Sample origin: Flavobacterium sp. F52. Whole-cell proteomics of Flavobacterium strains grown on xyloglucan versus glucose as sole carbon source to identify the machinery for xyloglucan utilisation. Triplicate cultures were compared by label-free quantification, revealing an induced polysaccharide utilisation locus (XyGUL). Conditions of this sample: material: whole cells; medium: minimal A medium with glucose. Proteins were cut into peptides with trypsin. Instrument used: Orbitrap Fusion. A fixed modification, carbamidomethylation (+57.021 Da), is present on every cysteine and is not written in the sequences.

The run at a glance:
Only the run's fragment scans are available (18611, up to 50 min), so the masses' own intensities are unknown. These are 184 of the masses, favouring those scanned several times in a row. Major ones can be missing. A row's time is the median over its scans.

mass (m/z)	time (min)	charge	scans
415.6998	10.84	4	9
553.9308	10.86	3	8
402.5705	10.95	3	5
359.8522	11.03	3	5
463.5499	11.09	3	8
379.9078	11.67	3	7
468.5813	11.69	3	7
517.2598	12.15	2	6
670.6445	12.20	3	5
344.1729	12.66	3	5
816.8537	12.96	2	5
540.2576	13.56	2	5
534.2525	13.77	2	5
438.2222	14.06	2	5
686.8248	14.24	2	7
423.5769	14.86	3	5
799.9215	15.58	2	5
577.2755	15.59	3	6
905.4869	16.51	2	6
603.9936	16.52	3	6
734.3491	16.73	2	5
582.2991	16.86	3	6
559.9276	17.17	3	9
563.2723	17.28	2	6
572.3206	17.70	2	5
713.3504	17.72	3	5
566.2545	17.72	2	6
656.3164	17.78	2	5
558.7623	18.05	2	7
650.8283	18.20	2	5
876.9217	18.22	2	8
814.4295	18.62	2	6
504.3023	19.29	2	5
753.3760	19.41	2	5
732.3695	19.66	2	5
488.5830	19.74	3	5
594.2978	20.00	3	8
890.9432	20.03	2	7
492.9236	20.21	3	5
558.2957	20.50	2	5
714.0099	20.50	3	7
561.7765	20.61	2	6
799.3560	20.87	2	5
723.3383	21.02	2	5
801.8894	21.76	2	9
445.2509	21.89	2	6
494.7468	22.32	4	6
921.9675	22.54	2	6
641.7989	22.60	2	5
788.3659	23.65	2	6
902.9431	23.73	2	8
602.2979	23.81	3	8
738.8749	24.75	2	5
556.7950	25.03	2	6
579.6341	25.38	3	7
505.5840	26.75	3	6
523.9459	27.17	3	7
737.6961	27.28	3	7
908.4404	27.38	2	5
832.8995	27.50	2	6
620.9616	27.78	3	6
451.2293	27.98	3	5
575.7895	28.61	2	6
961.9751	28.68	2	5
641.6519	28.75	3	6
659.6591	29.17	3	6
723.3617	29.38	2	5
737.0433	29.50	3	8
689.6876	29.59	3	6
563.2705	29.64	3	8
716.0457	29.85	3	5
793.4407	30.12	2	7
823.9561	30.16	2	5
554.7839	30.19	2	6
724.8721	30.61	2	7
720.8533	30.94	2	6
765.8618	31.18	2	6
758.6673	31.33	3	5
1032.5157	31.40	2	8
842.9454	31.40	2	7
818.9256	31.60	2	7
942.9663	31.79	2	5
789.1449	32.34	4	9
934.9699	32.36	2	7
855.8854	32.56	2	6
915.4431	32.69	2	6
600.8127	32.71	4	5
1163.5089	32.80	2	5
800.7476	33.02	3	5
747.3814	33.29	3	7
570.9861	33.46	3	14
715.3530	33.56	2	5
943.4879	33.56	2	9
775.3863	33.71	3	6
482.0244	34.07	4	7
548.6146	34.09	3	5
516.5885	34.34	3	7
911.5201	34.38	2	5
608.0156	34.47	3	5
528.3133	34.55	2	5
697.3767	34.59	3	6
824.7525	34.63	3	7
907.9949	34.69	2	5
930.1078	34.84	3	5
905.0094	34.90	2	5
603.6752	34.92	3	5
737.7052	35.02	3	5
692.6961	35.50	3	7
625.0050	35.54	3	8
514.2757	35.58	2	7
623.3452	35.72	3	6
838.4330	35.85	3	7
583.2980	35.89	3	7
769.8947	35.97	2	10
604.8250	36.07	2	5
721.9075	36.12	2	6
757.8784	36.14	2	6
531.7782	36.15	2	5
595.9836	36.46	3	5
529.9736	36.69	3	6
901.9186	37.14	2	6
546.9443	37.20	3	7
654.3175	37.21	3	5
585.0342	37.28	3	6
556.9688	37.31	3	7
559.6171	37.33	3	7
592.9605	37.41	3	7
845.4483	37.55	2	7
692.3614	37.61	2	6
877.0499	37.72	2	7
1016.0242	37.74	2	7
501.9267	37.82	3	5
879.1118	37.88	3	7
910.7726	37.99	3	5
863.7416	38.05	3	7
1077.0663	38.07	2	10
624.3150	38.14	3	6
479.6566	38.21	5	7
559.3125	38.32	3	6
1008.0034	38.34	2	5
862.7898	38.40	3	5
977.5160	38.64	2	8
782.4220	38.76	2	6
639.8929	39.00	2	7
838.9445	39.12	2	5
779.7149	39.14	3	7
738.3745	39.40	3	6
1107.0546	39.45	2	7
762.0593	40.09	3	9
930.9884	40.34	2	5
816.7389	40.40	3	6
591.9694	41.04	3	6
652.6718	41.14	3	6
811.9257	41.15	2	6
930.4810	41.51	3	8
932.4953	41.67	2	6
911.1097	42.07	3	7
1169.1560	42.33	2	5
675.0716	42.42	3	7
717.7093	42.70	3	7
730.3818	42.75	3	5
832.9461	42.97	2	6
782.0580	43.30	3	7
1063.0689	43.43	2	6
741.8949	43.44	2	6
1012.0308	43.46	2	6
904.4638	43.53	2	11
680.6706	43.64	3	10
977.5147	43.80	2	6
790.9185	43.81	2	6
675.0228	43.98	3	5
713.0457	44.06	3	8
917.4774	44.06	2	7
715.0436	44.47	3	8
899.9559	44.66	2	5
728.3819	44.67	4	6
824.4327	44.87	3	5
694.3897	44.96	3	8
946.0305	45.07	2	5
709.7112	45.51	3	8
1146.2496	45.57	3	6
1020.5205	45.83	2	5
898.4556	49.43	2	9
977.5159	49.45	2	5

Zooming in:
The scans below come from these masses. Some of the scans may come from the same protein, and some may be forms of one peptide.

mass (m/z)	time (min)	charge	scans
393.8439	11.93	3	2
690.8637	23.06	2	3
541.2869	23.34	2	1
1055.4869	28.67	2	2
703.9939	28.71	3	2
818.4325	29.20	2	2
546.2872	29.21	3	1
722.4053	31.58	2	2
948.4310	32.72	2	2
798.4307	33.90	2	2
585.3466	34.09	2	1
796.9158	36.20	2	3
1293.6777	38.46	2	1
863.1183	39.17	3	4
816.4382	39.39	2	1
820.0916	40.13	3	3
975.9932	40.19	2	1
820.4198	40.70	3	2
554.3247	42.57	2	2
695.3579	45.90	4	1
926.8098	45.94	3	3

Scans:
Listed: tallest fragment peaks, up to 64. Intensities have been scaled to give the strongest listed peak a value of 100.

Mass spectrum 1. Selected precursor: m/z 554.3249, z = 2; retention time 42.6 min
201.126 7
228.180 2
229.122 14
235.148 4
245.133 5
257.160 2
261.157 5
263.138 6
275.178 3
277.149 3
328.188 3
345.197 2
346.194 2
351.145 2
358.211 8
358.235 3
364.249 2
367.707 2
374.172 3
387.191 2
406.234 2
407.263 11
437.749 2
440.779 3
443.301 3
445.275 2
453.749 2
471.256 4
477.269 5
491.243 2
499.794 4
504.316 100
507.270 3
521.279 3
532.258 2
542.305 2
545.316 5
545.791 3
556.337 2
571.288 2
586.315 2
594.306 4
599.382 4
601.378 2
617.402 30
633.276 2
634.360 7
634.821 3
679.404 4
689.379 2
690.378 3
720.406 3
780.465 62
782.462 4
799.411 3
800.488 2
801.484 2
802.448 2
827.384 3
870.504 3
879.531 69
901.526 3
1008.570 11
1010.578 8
Fragment matches: 201.126 is a2, 229.122 is b2, 261.157 is int. FL, 263.138 is int. VY, 328.188 is b3, 358.211 is int. LPF, 407.263 is y3, 491.243 is b4, 504.316 is y4, 545.316 is prec-H2O^2+, 586.315 is b5-H2O, 617.402 is y5, 780.465 is y6, 879.531 is y7, 1008.570 is y8
Sequences that fit:
  VEVYLPFLK - 99%
Protein: Diphosphomevalonate decarboxylase (SAMN02927916_0541, A0ABY0L7J9, Flavobacterium anhuiense)

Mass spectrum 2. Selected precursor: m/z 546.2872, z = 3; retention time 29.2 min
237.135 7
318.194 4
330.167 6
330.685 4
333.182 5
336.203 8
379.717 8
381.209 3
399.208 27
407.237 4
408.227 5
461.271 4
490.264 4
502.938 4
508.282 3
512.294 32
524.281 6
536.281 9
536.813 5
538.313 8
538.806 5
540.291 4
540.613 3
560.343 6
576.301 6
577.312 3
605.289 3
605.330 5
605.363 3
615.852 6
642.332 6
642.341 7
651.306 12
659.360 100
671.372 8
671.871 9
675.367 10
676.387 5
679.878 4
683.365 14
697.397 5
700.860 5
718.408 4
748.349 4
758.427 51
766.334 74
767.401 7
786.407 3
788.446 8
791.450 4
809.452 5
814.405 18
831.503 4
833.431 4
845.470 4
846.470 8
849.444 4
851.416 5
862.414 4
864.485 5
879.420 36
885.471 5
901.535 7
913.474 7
Fragment matches: 333.182 is y3, 461.271 is y4, 540.291 is prec-H2O^3+, 540.613 is prec-NH3^3+, 576.301 is y5, 615.852 is y11^2+, 671.372 is y12-NH3^2+, 671.871 is y12-NH3^2+ isotope, 675.367 is y6, 679.878 is y12^2+, 788.446 is y7, 901.535 is y8
Sequences that fit:
  N[Deamidated]YQDTILLVDKGEK - 50%
  NYQDTILLVDKGEK selected as M+1 - 35%
Protein: Diphosphomevalonate decarboxylase (SAMN02927916_0541, A0ABY0L7J9, Flavobacterium anhuiense)

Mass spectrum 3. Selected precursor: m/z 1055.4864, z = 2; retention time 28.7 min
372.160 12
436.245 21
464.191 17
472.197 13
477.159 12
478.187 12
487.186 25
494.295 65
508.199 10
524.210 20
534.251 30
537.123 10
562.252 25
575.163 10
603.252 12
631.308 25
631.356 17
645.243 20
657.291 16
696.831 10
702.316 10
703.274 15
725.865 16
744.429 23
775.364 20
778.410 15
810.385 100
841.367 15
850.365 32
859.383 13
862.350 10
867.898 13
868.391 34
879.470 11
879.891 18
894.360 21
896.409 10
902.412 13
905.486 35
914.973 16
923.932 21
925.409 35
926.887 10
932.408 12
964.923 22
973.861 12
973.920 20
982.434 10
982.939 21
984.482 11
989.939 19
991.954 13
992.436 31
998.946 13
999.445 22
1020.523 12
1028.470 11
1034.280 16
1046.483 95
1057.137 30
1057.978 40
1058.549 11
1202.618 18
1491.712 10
Fragment matches: 494.295 is y4, 534.251 is a5, 562.252 is b5, 631.308 is y11^2+, 631.356 is y5, 702.316 is b7-H2O, 810.385 is y15^2+, 859.383 is y16-NH3^2+, 867.898 is y16^2+, 925.409 is y17^2+, 973.920 is b18-NH3^2+, 982.434 is b18^2+, 982.939 is b18^2+ isotope, 989.939 is y18-H2O^2+, 998.946 is y18^2+, 999.445 is y18^2+ isotope, 1046.483 is prec-H2O^2+, 1491.712 is y13
Sequences that fit:
  IFDDAGTENQDTTAHSFLK - 99%
Protein: Uracil phosphoribosyltransferase (BB050_01568, A0A1G5BYE0, Flavobacterium anhuiense)

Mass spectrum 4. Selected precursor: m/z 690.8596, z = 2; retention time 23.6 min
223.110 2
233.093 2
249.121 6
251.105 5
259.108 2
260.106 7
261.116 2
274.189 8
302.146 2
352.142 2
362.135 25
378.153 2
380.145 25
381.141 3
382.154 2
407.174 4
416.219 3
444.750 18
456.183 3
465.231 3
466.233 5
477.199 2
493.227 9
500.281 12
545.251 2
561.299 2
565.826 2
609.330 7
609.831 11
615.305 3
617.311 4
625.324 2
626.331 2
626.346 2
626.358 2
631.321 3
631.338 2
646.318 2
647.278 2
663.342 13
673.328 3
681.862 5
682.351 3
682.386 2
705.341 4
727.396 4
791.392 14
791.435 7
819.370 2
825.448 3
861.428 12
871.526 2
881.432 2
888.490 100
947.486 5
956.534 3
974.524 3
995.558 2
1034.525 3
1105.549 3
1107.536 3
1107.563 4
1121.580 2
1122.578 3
Fragment matches: 223.110 is a2, 233.093 is b2-H2O, 251.105 is b2, 274.189 is y2, 362.135 is b3-H2O, 380.145 is b3, 444.750 is y7^2+, 465.231 is a4, 493.227 is b4, 500.281 is y4, 609.330 is y10^2+, 646.318 is y5-NH3, 663.342 is y5, 681.862 is prec-H2O^2+, 682.351 is prec-NH3^2+, 791.435 is y6, 881.432 is b7, 888.490 is y7, 1107.536 is b9
Sequences that fit:
  YSEIPKYPEVR - 99%
Protein: Phenylalanine--tRNA ligase beta subunit (pheT, A0AAC9D3I0, Flavobacterium anhuiense)

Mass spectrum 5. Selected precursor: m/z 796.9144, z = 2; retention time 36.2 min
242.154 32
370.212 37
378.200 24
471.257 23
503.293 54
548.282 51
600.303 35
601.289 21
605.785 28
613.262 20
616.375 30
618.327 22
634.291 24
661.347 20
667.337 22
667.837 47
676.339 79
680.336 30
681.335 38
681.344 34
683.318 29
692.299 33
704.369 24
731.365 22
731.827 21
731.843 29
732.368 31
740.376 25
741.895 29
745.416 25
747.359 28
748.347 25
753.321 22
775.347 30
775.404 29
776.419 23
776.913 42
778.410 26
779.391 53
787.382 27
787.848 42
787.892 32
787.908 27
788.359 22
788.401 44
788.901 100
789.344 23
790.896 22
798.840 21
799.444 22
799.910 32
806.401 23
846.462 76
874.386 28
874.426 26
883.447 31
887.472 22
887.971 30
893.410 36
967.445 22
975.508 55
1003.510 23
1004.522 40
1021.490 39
Fragment matches: 242.154 is b2, 370.212 is b3, 471.257 is b4, 503.293 is y5, 600.303 is b5-H2O, 601.289 is b5-NH3, 616.375 is y6, 618.327 is b5, 667.337 is y12-H2O^2+, 667.837 is y12-NH3^2+, 676.339 is y12^2+, 731.365 is y13-H2O^2+, 740.376 is y13^2+, 745.416 is y7, 747.359 is b6, 787.908 is prec-H2O^2+, 788.401 is prec-NH3^2+, 846.462 is y8, 975.508 is y9
Sequences that fit:
  LQQTFETELGASLR - 99%
Protein: Phenylalanine--tRNA ligase beta subunit (pheT, A0AAC9D3I0, Flavobacterium anhuiense)

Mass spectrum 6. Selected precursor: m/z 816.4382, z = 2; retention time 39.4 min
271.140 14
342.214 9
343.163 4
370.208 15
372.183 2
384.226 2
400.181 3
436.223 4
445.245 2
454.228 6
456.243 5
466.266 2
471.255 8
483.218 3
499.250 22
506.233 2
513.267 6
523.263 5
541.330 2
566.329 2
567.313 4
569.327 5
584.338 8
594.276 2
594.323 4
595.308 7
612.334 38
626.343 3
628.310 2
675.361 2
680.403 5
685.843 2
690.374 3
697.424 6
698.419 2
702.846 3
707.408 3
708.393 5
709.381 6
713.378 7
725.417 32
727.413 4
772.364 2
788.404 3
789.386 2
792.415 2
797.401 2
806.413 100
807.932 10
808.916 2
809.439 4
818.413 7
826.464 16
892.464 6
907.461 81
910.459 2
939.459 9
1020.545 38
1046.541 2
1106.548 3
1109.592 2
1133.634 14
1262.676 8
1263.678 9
Fragment matches: 271.140 is b3, 342.214 is a4, 343.163 is int. NVE, 370.208 is b4, 454.228 is y8^2+, 456.243 is int. NVEL, 471.255 is a5, 499.250 is b5, 506.233 is y4-NH3, 523.263 is y4, 567.313 is y10^2+, 584.338 is a6, 594.323 is b6-H2O, 595.308 is b6-NH3, 612.334 is b6, 697.424 is a7, 707.408 is b7-H2O, 708.393 is b7-NH3, 725.417 is b7, 788.404 is y7-H2O, 789.386 is y7-NH3, 806.413 is y7, 807.932 is prec-NH3^2+, 809.439 is b8-NH3, 826.464 is b8, 907.461 is y8, 1020.545 is y9, 1133.634 is y10, 1262.676 is y11, 1263.678 is y11 isotope
Sequences that fit:
  GVNVELITPSVSNFR - 99%
Protein: Phenylalanine--tRNA ligase beta subunit (pheT, A0AAC9D3I0, Flavobacterium anhuiense)

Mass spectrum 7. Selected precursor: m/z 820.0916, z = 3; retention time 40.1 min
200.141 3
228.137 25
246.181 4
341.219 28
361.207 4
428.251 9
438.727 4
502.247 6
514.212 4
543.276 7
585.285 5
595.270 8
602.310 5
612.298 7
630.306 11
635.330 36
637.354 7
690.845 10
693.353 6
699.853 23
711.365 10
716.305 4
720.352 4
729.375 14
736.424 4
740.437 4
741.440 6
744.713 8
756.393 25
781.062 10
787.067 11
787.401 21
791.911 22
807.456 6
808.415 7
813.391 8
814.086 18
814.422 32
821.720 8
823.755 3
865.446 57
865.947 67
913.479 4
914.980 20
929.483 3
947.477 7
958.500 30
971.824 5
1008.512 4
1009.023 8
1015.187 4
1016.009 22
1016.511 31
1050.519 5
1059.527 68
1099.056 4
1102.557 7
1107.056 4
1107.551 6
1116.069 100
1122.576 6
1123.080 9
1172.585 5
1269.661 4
Fragment matches: 200.141 is a2, 228.137 is b2, 246.181 is y2, 341.219 is b3, 361.207 is y3, 428.251 is b4, 543.276 is b5, 602.310 is a6, 612.298 is b6-H2O, 630.306 is b6, 635.330 is y11^2+, 637.354 is y5, 690.845 is y12-H2O^2+, 699.853 is y12^2+, 711.365 is b7-H2O, 729.375 is b7, 736.424 is y6, 756.393 is y13^2+, 787.067 is y21^3+, 787.401 is y21^3+ isotope, 791.911 is y14^2+, 807.456 is y7, 814.086 is prec-H2O^3+, 814.422 is prec-NH3^3+, 865.446 is y15^2+, 865.947 is y15^2+ isotope, 914.980 is y16^2+, 947.477 is b9, 958.500 is y17^2+, 1016.009 is y18^2+, 1016.511 is y18^2+ isotope, 1050.519 is y19-H2O^2+, 1059.527 is y19^2+, 1107.551 is y20-NH3^2+, 1116.069 is y20^2+, 1269.661 is y11
Sequences that fit:
  VQLSDSVFAIEPNNHAVYLDVK - 99%
Protein: Large ribosomal subunit protein uL4 (rplD, A0AAC9GIF0, Flavobacterium anhuiense)

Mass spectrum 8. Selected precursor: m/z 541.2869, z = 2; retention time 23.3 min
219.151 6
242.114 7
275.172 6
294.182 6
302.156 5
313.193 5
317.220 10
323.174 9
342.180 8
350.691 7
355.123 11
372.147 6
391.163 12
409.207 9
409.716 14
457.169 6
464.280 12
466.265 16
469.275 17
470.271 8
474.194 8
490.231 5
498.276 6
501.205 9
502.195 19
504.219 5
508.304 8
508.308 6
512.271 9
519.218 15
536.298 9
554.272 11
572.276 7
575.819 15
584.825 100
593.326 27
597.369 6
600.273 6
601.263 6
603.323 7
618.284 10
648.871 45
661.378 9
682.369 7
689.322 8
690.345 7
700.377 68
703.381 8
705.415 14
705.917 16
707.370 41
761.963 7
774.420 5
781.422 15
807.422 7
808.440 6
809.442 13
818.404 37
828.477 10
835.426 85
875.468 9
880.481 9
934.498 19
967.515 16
Fragment matches: 219.151 is a2, 317.220 is y3, 372.147 is int. QNE, 409.207 is y7-H2O^2+, 464.280 is y4, 519.218 is int. QNEF, 593.326 is y5, 600.273 is b5-H2O, 601.263 is b5-NH3, 618.284 is b5, 690.345 is y6-NH3, 707.370 is y6, 818.404 is y7-NH3, 835.426 is y7, 934.498 is y8
Sequences that fit:
  FVQNEFVAK - 99%

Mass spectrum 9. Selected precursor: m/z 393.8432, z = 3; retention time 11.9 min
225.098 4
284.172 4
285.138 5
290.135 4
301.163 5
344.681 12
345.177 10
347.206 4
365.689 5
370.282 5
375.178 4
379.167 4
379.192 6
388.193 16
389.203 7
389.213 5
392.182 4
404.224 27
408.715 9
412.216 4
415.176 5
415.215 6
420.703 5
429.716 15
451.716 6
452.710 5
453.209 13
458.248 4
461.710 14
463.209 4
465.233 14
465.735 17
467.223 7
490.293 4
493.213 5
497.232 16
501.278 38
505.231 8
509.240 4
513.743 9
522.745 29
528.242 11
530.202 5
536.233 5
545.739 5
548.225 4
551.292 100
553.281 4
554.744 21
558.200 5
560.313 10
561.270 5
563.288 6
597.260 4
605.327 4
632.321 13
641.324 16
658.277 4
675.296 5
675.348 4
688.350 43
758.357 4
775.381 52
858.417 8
Fragment matches: 225.098 is int. SH, 344.681 is y6^2+, 347.206 is y3, 379.192 is y7-H2O^2+, 388.193 is y7^2+, 404.224 is y4, 429.716 is y8-CH4SO^2+, 452.710 is y8-H2O^2+, 461.710 is y8^2+, 465.233 is y9-CH4SO^2+, 497.232 is y9^2+, 522.745 is y10-CH4SO^2+, 545.739 is y10-H2O^2+, 551.292 is y5, 554.744 is y10^2+, 688.350 is y6, 758.357 is y7-NH3, 775.381 is y7, 858.417 is y8-CH4SO
Sequences that fit:
  ADAM[Oxidation]SHFGTAR - 99%
Protein: Phenylalanine--tRNA ligase beta subunit (pheT, A0AAC9D3I0, Flavobacterium anhuiense)

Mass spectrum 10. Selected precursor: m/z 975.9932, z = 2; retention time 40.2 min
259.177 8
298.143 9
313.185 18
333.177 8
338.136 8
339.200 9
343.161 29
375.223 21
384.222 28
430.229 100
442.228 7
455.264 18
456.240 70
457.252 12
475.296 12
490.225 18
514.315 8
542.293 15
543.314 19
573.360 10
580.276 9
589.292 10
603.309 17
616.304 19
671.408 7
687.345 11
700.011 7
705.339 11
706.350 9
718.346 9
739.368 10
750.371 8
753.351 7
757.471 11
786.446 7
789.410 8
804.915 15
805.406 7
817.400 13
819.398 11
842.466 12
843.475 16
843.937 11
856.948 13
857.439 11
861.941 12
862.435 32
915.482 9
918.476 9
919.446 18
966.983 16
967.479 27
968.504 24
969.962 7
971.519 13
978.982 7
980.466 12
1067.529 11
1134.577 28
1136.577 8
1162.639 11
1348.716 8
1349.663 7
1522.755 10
Fragment matches: 333.177 is y3, 343.161 is b3, 430.229 is y4, 456.240 is b4, 490.225 is int. NLFD, 543.314 is y5, 603.309 is b5, 671.408 is y6, 718.346 is b6, 739.368 is y13-H2O^2+, 786.446 is y7, 789.410 is a7, 804.915 is y14^2+, 817.400 is b7, 861.941 is y15^2+, 918.476 is y16^2+, 966.983 is prec-H2O^2+, 967.479 is prec-NH3^2+, 971.519 is y9, 980.466 is b8, 1134.577 is y10
Sequences that fit:
  DINLFDVYQGDKLPEGK - 99%
Protein: Phenylalanine--tRNA ligase beta subunit (pheT, A0AAC9D3I0, Flavobacterium anhuiense)

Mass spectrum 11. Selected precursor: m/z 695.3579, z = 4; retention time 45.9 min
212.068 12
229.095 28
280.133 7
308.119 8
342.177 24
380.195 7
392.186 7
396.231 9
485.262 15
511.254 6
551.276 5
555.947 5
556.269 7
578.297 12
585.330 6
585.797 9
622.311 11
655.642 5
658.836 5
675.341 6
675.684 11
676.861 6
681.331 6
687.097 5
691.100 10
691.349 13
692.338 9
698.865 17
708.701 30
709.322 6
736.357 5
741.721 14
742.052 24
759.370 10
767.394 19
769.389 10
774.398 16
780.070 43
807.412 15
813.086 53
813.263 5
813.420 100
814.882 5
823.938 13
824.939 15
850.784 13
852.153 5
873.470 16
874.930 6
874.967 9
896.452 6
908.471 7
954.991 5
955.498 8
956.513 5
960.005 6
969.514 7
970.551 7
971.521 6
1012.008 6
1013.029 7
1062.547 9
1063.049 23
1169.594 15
Fragment matches: 212.068 is b2-NH3, 229.095 is b2, 342.177 is b3, 380.195 is y7^2+, 485.262 is y9^2+, 551.276 is y5, 556.269 is b5, 622.311 is y6, 681.331 is int. PLHAFD, 691.100 is prec-NH3^4+, 691.349 is prec-NH3^4+ isotope, 698.865 is y13^2+, 708.701 is y19^3+, 741.721 is y20^3+, 742.052 is y20^3+ isotope, 759.370 is y7, 767.394 is y14^2+, 780.070 is y21^3+, 813.086 is y22^3+, 813.420 is y22^3+ isotope, 823.938 is y15^2+, 850.784 is y23^3+, 873.470 is y16^2+, 896.452 is b16-H2O^2+, 954.991 is y17^2+, 955.498 is y17^2+ isotope, 969.514 is y9, 1012.008 is y18^2+, 1062.547 is y19^2+, 1169.594 is y21^2+
Sequences that fit:
  NNIVDVTNYVLHELGQPLHAFDAAK - 99%
Protein: Phenylalanine--tRNA ligase beta subunit (pheT, A0AAC9D3I0, Flavobacterium anhuiense)

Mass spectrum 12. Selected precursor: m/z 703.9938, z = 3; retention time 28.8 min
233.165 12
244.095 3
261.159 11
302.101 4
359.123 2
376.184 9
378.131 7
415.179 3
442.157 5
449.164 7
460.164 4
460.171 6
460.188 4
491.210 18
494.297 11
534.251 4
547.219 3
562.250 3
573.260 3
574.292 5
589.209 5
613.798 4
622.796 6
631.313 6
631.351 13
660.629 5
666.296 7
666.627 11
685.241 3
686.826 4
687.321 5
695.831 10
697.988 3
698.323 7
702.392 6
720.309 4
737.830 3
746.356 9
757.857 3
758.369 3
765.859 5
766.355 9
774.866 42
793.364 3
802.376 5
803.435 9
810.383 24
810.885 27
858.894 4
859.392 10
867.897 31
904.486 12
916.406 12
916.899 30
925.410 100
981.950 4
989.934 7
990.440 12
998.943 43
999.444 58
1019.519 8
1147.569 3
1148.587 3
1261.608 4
Same neutral mass as scan 3, at another charge and at about the same time. Recurring here: that scan's b5, y4, y5, y11^2+, y15^2+, y16^2+, y17^2+ and y18^2+.
Fragment matches: 233.165 is a2, 261.159 is b2, 376.184 is b3, 378.131 is int. FDD, 449.164 is int. FDDA, 491.210 is b4, 494.297 is y4, 534.251 is a5, 562.250 is b5, 574.292 is y10^2+, 622.796 is y11-NH3^2+, 631.313 is y11^2+, 631.351 is y5, 666.296 is y18^3+, 666.627 is y18^3+ isotope, 686.826 is y12-H2O^2+, 687.321 is y12-NH3^2+, 695.831 is y12^2+, 697.988 is prec-H2O^3+, 698.323 is prec-NH3^3+, 702.392 is y6, 720.309 is b7, 737.830 is y13-NH3^2+, 746.356 is y13^2+, 765.859 is y14-H2O^2+, 766.355 is y14-NH3^2+, 774.866 is y14^2+, 803.435 is y7, 810.383 is y15^2+, 810.885 is y15^2+ isotope, 858.894 is y16-H2O^2+, 859.392 is y16-NH3^2+, 867.897 is y16^2+, 904.486 is y8, 916.406 is y17-H2O^2+, 916.899 is b17-H2O^2+, 925.410 is y17^2+, 989.934 is y18-H2O^2+, 990.440 is y18-NH3^2+, 998.943 is y18^2+, 999.444 is y18^2+ isotope, 1019.519 is y9, 1147.569 is y10, 1261.608 is y11
Sequences that fit:
  IFDDAGTENQDTTAHSFLK - 99%
Protein: Uracil phosphoribosyltransferase (BB050_01568, A0A1G5BYE0, Flavobacterium anhuiense)

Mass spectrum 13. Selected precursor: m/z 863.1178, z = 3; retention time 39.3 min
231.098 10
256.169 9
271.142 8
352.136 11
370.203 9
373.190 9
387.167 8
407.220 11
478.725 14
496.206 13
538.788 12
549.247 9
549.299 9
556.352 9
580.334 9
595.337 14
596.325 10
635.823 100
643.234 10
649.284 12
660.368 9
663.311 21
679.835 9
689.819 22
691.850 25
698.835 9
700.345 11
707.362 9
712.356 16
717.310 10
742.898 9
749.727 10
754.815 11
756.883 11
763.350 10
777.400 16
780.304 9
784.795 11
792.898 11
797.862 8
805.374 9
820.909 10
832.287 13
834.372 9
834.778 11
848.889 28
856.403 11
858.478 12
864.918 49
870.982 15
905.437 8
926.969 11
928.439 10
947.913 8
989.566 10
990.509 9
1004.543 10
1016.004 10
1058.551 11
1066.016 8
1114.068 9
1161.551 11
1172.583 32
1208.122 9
Fragment matches: none
Sequences that fit: no confident match

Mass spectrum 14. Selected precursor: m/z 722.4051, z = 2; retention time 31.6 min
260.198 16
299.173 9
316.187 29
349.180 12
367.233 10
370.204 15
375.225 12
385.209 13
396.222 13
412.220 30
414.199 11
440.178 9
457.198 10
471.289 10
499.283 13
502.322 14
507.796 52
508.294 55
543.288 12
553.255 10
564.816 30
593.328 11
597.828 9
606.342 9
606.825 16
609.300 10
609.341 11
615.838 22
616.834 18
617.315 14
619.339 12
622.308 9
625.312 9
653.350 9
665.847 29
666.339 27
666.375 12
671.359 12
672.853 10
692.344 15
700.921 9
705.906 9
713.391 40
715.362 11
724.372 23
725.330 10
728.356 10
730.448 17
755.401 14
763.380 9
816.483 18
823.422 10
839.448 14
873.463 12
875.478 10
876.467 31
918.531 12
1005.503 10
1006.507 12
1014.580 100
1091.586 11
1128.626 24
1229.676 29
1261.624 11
Fragment matches: 260.198 is y2, 316.187 is b3, 412.220 is b4-H2O, 414.199 is int. TNPT, 499.283 is y9-NH3^2+, 502.322 is y4, 507.796 is y9^2+, 508.294 is y9^2+ isotope, 564.816 is y10^2+, 606.825 is y11-NH3^2+, 715.362 is b7, 816.483 is y7, 1014.580 is y9, 1128.626 is y10, 1229.676 is y11
Sequences that fit:
  TLTNPTSQVLEIK - 99%
Protein: Ribonuclease Z (rnz_2, A0AAC9GIZ5, Flavobacterium anhuiense)

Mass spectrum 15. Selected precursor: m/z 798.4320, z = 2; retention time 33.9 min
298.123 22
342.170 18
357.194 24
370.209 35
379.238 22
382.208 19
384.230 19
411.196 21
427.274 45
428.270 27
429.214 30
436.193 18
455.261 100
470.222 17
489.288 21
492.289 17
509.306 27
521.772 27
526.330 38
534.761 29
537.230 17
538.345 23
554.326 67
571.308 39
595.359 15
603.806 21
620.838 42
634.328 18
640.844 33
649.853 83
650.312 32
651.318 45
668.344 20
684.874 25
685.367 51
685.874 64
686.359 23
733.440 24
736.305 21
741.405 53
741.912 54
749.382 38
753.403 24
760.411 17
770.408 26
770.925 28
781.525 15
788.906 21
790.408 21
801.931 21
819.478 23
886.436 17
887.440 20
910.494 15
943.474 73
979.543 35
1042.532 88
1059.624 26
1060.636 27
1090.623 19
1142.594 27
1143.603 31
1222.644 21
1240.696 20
Fragment matches: 436.193 is y3, 455.261 is b6, 521.772 is y9^2+, 526.330 is a7, 537.230 is y4, 554.326 is b7, 571.308 is y10^2+, 620.838 is y11^2+, 640.844 is y12-NH3^2+, 650.312 is y5, 684.874 is y13^2+, 741.405 is y14^2+, 741.912 is y14^2+ isotope, 749.382 is y6, 886.436 is y7, 943.474 is y8, 1042.532 is y9, 1059.624 is b12, 1060.636 is b12 isotope, 1222.644 is y11-H2O, 1240.696 is y11
Sequences that fit:
  GGLAGVVVGHVLTCEK - 99%
Protein: Phenylalanine--tRNA ligase beta subunit (pheT, A0AAC9D3I0, Flavobacterium anhuiense)

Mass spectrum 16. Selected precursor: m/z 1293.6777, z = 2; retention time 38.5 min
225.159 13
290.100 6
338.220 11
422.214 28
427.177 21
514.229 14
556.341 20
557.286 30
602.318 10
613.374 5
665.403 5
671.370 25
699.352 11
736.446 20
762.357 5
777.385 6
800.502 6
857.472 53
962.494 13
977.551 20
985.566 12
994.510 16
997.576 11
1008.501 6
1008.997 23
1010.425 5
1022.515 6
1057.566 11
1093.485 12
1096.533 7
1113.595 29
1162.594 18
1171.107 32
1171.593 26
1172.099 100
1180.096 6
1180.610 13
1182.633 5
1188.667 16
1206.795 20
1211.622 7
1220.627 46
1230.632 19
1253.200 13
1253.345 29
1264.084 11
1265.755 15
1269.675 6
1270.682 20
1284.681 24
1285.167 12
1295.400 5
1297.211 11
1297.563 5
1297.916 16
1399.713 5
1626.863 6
Against scan 7, this peptide measures about 128.09 Da heavier. Shared peaks include scan 7's y11. Shifted by that mass, divided by the ion's charge: that scan's b4 to 556.341 (b5 here), b5 to 671.370 (b6 here), b7 to 857.472 (b8 here), y20^2+ to 1180.096 (y21^2+ here).
Fragment matches: 290.100 is int. SDS, 338.220 is b3-H2O, 422.214 is int. NHAV, 556.341 is b5, 671.370 is b6, 857.472 is b8, 1057.566 is b10-H2O, 1113.595 is b20^2+, 1162.594 is b21-NH3^2+, 1171.107 is b21^2+, 1171.593 is y21-NH3^2+, 1180.096 is y21^2+, 1188.667 is b11, 1211.622 is b22-H2O^2+, 1220.627 is b22^2+, 1269.675 is y11, 1284.681 is prec-H2O^2+, 1285.167 is prec-NH3^2+
Sequences that fit:
  KVQLSDSVFAIEPNNHAVYLDVK - 90%
Protein: Large ribosomal subunit protein uL4 (rplD, A0AAC9GIF0, Flavobacterium anhuiense)

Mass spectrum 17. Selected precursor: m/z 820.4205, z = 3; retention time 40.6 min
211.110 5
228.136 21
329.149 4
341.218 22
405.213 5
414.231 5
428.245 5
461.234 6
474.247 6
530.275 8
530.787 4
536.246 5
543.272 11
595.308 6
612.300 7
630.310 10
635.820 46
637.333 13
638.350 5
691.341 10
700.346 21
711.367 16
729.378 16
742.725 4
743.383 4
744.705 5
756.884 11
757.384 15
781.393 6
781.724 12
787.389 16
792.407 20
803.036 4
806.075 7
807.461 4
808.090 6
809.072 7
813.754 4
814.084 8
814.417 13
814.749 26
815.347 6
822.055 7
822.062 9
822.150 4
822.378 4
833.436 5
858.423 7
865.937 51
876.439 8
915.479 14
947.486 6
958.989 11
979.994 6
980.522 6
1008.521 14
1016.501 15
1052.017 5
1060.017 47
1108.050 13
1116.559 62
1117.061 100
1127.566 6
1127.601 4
Compared with scan 7, the neutral mass is about 0.99 Da heavier. Shared peaks include that scan's b2, b3, b4, b5, b6, b7, b9 and y7. Moved by the same mass, divided by the ion's charge: scan 7's y11^2+ to 635.820, y12^2+ to 700.346, y13^2+ to 756.884, y14^2+ to 792.407, y15^2+ to 865.937.
Fragment matches: 211.110 is b2-NH3, 228.136 is b2, 341.218 is b3, 405.213 is int. SVFA, 428.245 is b4, 530.275 is y9^2+, 543.272 is b5, 612.300 is b6-H2O, 630.310 is b6, 635.820 is y11^2+, 691.341 is y12-H2O^2+, 700.346 is y12^2+, 711.367 is b7-H2O, 729.378 is b7, 744.705 is y20^3+, 756.884 is y13^2+, 757.384 is y13^2+ isotope, 792.407 is y14^2+, 807.461 is y7, 814.417 is prec-H2O^3+, 814.749 is prec-NH3^3+, 858.423 is b8-H2O, 865.937 is y15^2+, 876.439 is b8, 915.479 is y16^2+, 947.486 is b9, 958.989 is y17^2+, 1016.501 is y18^2+, 1060.017 is y19^2+, 1108.050 is y20-NH3^2+, 1116.559 is y20^2+, 1117.061 is y20^2+ isotope
Sequences that fit:
  VQLSDSVFAIEPNN[Deamidated]HAVYLDVK - 75%
  VQLSDSVFAIEPN[Deamidated]NHAVYLDVK - 20%
Protein: Large ribosomal subunit protein uL4 (rplD, A0AAC9GIF0, Flavobacterium anhuiense)

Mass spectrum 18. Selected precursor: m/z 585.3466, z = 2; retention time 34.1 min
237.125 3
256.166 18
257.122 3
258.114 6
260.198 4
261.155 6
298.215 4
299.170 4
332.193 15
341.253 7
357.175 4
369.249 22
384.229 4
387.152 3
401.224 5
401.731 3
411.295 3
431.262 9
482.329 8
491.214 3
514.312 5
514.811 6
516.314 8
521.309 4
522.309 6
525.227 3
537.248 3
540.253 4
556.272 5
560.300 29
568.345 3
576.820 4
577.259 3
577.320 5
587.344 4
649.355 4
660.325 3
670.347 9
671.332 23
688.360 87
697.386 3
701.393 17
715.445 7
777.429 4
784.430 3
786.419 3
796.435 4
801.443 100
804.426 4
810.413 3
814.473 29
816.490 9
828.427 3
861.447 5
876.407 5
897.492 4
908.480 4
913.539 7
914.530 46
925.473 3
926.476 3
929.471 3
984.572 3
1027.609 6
Fragment matches: 256.166 is b3, 261.155 is y3, 332.193 is y4, 341.253 is a4, 357.175 is int. QEV, 369.249 is b4, 401.224 is y8^2+, 411.295 is int. ALLI, 431.262 is y5, 482.329 is b5, 514.312 is y10^2+, 514.811 is y10^2+ isotope, 560.300 is y6, 670.347 is y7-H2O, 671.332 is y7-NH3, 688.360 is y7, 784.430 is y8-NH3, 801.443 is y8, 897.492 is y9-NH3, 914.530 is y9, 1027.609 is y10
Sequences that fit:
  AALLIQEVAGGK - 99%
Protein: Phenylalanine--tRNA ligase beta subunit (pheT, A0AAC9D3I0, Flavobacterium anhuiense)
Further peaks fit a co-eluting peptide: ANAVLNALVER, charge 2, m/z 585.33; its peaks: 257.122 is b3, 516.314 is y4, 701.393 is y6, 814.473 is y7, 913.539 is y8

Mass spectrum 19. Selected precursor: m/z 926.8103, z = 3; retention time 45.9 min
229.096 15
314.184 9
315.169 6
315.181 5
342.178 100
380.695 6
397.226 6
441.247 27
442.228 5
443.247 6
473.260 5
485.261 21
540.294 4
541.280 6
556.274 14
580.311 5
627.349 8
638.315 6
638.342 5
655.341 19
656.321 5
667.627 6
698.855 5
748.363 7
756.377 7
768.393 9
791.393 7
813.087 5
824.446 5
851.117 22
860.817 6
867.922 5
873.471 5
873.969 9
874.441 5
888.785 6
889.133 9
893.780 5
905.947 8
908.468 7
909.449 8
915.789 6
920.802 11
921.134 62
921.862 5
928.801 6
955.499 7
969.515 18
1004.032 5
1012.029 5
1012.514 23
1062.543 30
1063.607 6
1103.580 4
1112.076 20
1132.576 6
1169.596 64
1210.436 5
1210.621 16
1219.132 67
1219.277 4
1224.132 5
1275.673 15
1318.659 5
The same neutral mass as scan 11, in a different charge state and at about the same time. Recurring here: scan 11's y9, y9^2+, y13^2+, y16^2+, y18^2+, y19^2+, y21^2+ and y22^3+.
Fragment matches: 229.096 is b2, 314.184 is a3, 315.169 is int. VTN, 342.178 is b3, 441.247 is b4, 442.228 is int. NIVD, 485.261 is y9^2+, 540.294 is y10-H2O^2+, 556.274 is b5, 627.349 is a6, 638.315 is b6-NH3, 655.341 is b6, 698.855 is y13^2+, 813.087 is y22^3+, 873.471 is y16^2+, 873.969 is y16^2+ isotope, 920.802 is prec-H2O^3+, 921.134 is prec-NH3^3+, 969.515 is y9, 1012.029 is y18^2+, 1062.543 is y19^2+, 1103.580 is y20-NH3^2+, 1112.076 is y20^2+, 1132.576 is b10, 1169.596 is y21^2+, 1210.621 is y22-NH3^2+, 1219.132 is y22^2+, 1275.673 is y23^2+
Sequences that fit:
  NNIVDVTNYVLHELGQPLHAFDAAK - 90%
Protein: Phenylalanine--tRNA ligase beta subunit (pheT, A0AAC9D3I0, Flavobacterium anhuiense)

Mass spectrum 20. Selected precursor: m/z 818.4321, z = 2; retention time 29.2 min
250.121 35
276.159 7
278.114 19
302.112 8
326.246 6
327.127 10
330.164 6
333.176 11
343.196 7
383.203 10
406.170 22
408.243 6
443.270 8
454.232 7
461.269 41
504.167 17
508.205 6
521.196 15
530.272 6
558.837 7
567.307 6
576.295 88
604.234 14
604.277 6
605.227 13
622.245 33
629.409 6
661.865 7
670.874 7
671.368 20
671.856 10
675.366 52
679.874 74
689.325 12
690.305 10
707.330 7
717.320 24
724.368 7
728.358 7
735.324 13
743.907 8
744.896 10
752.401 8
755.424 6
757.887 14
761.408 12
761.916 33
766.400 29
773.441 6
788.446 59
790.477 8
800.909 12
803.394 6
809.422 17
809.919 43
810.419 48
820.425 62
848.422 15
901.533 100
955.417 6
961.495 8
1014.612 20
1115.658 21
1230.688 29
Fragment matches: 250.121 is a2, 278.114 is b2, 330.164 is int. DTI, 333.176 is y3, 343.196 is int. VDK, 406.170 is b3, 461.269 is y4, 504.167 is b4-NH3, 508.205 is int. YQDT, 521.196 is b4, 576.295 is y5, 604.234 is b5-H2O, 622.245 is b5, 670.874 is y12-H2O^2+, 671.368 is y12-NH3^2+, 671.856 is b12-H2O^2+, 675.366 is y6, 679.874 is y12^2+, 707.330 is a6, 717.320 is b6-H2O, 735.324 is b6, 752.401 is y13-H2O^2+, 761.408 is y13^2+, 788.446 is y7, 809.422 is prec-H2O^2+, 809.919 is prec-NH3^2+, 810.419 is prec-NH3^2+ isotope, 848.422 is b7, 901.533 is y8, 961.495 is b8, 1014.612 is y9, 1115.658 is y10, 1230.688 is y11
Sequences that fit:
  NYQDTILLVDKGEK - 99%
Protein: Diphosphomevalonate decarboxylase (SAMN02927916_0541, A0ABY0L7J9, Flavobacterium anhuiense)

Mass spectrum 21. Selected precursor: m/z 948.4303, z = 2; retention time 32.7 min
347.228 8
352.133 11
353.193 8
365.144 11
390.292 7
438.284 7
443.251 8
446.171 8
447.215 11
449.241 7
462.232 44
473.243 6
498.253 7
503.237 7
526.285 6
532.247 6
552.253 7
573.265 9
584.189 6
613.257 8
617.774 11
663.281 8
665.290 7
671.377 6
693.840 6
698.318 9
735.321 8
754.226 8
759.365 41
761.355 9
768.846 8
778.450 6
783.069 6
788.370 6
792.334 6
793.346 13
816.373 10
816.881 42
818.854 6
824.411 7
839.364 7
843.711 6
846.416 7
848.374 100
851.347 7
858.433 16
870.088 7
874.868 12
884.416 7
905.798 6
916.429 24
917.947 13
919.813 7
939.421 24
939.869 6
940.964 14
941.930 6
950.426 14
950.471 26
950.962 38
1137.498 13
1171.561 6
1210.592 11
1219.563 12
Fragment matches: none
Sequences that fit: unidentified

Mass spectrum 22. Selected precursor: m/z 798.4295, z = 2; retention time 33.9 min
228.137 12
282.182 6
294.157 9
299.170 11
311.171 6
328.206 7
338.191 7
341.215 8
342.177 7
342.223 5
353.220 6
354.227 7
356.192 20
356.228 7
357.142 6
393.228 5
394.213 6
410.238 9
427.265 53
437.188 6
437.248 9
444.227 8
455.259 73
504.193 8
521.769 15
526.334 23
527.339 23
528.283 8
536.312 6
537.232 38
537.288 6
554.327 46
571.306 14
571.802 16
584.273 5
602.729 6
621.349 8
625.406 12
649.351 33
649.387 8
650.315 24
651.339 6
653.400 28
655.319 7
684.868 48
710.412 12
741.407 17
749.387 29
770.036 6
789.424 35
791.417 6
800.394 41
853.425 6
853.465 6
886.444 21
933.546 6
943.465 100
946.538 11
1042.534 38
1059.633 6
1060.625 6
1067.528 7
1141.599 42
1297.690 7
The same precursor as scan 15 and at about the same time. The peaks in common include that scan's y6, y7, y8, y9, y9^2+, y10^2+, y13^2+ and y14^2+.
Fragment matches: 228.137 is b3, 294.157 is int. VGH, 299.170 is b4, 341.215 is int. LAGV, 356.192 is b5, 427.265 is a6, 437.248 is b6-H2O, 455.259 is b6, 521.769 is y9^2+, 526.334 is a7, 536.312 is b7-H2O, 537.232 is y4, 554.327 is b7, 571.306 is y10^2+, 649.351 is y12^2+, 650.315 is y5, 653.400 is b8, 684.868 is y13^2+, 710.412 is b9, 741.407 is y14^2+, 749.387 is y6, 789.424 is prec-H2O^2+, 886.444 is y7, 943.465 is y8, 946.538 is b11, 1042.534 is y9, 1059.633 is b12, 1141.599 is y10, 1297.690 is y12
Sequences that fit:
  GGLAGVVVGHVLTCEK - 99%
Protein: Phenylalanine--tRNA ligase beta subunit (pheT, A0AAC9D3I0, Flavobacterium anhuiense)

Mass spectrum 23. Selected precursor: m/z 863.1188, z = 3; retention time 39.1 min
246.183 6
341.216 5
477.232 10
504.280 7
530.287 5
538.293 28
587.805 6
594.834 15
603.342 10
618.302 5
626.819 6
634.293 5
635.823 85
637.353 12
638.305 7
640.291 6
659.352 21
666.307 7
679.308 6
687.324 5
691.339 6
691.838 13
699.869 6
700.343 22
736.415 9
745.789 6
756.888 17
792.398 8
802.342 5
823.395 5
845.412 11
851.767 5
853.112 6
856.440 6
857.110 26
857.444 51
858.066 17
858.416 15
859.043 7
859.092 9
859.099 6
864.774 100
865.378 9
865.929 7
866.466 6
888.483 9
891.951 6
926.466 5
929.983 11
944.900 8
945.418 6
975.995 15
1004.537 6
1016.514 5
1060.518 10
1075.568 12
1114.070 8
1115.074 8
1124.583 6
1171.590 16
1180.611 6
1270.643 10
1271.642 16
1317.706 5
Against scan 16, the neutral mass is about 0.99 Da heavier. Shifted by that mass, divided by the ion's charge: that scan's b20^2+ to 1114.070, b21^2+ to 1171.590, y11 to 1270.643, y21^2+ to 1180.611.
Fragment matches: 246.183 is y2, 341.216 is int. VQL, 530.287 is y9^2+, 538.293 is b10^2+, 594.834 is b11^2+, 626.819 is y11-H2O^2+, 634.293 is int. PNN[Deamidated]HAV, 635.823 is y11^2+, 637.353 is y5, 659.352 is b12^2+, 691.339 is y12-H2O^2+, 691.838 is y12-NH3^2+, 700.343 is y12^2+, 736.415 is y6, 756.888 is y13^2+, 792.398 is y14^2+, 857.110 is prec-H2O^3+, 857.444 is prec-NH3^3+, 865.929 is y15^2+, 926.466 is b17^2+, 975.995 is b18^2+, 1004.537 is b9, 1016.514 is y18^2+, 1075.568 is b10, 1114.070 is b20^2+, 1171.590 is b21^2+, 1180.611 is y21^2+, 1270.643 is y11, 1271.642 is y11 isotope, 1317.706 is b12
Sequences that fit:
  KVQLSDSVFAIEPNN[Deamidated]HAVYLDVK - 50%
  KVQLSDSVFAIEPN[Deamidated]NHAVYLDVK - 45%
Protein: Large ribosomal subunit protein uL4 (rplD, A0AAC9GIF0, Flavobacterium anhuiense)

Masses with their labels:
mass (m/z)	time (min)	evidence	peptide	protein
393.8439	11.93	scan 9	ADAM[Oxidation]SHFGTAR	pheT
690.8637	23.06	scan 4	YSEIPKYPEVR	pheT
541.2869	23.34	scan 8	FVQNEFVAK	-
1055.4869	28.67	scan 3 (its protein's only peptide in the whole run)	IFDDAGTENQDTTAHSFLK	Uracil phosphoribosyltransferase (A0A1G5BYE0) (rests on one peptide)
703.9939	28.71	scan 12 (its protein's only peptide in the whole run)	IFDDAGTENQDTTAHSFLK	Uracil phosphoribosyltransferase (A0A1G5BYE0) (rests on one peptide)
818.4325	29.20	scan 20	NYQDTILLVDKGEK	Diphosphomevalonate decarboxylase (A0ABY0L7J9)
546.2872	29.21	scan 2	N[Deamidated]YQDTILLVDKGEK (uncertain)	Diphosphomevalonate decarboxylase (A0ABY0L7J9)
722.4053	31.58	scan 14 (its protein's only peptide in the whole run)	TLTNPTSQVLEIK	Ribonuclease Z (A0AAC9GIZ5) (rests on one peptide)
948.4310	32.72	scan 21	unlabelled	-
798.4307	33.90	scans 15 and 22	GGLAGVVVGHVLTCEK	pheT
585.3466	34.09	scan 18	AALLIQEVAGGK	pheT
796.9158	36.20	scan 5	LQQTFETELGASLR	pheT
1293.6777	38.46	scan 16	KVQLSDSVFAIEPNNHAVYLDVK	rplD
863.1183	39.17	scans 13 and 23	KVQLSDSVFAIEPNN[Deamidated]HAVYLDVK (site uncertain)	rplD
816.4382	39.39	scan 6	GVNVELITPSVSNFR	pheT
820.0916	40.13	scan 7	VQLSDSVFAIEPNNHAVYLDVK	rplD
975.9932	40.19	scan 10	DINLFDVYQGDKLPEGK	pheT
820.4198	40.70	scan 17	VQLSDSVFAIEPNN[Deamidated]HAVYLDVK (site uncertain)	rplD
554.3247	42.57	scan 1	VEVYLPFLK	Diphosphomevalonate decarboxylase (A0ABY0L7J9)
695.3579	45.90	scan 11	NNIVDVTNYVLHELGQPLHAFDAAK	pheT
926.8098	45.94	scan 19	NNIVDVTNYVLHELGQPLHAFDAAK	pheT

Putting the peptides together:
- Scans 1, 2 and 20: 2 peptides of Diphosphomevalonate decarboxylase (SAMN02927916_0541, A0ABY0L7J9, Flavobacterium anhuiense). These scans cover residues 103-111 and 212-225 of its 368 residues.
- Scans 4, 5, 6, 9, 10, 11, 15, 18, 19 and 22: 8 peptides of Phenylalanine--tRNA ligase beta subunit (pheT, A0AAC9D3I0, Flavobacterium anhuiense). These scans cover residues 43-58, 175-185, 195-209, 260-284, 389-400, 709-719, 749-765 and 793-806 of its 806 residues.
- Scans 7, 16, 17 and 23: 2 peptides of Large ribosomal subunit protein uL4 (rplD, A0AAC9GIF0, Flavobacterium anhuiense). These scans cover residues 16-38 of its 209 residues.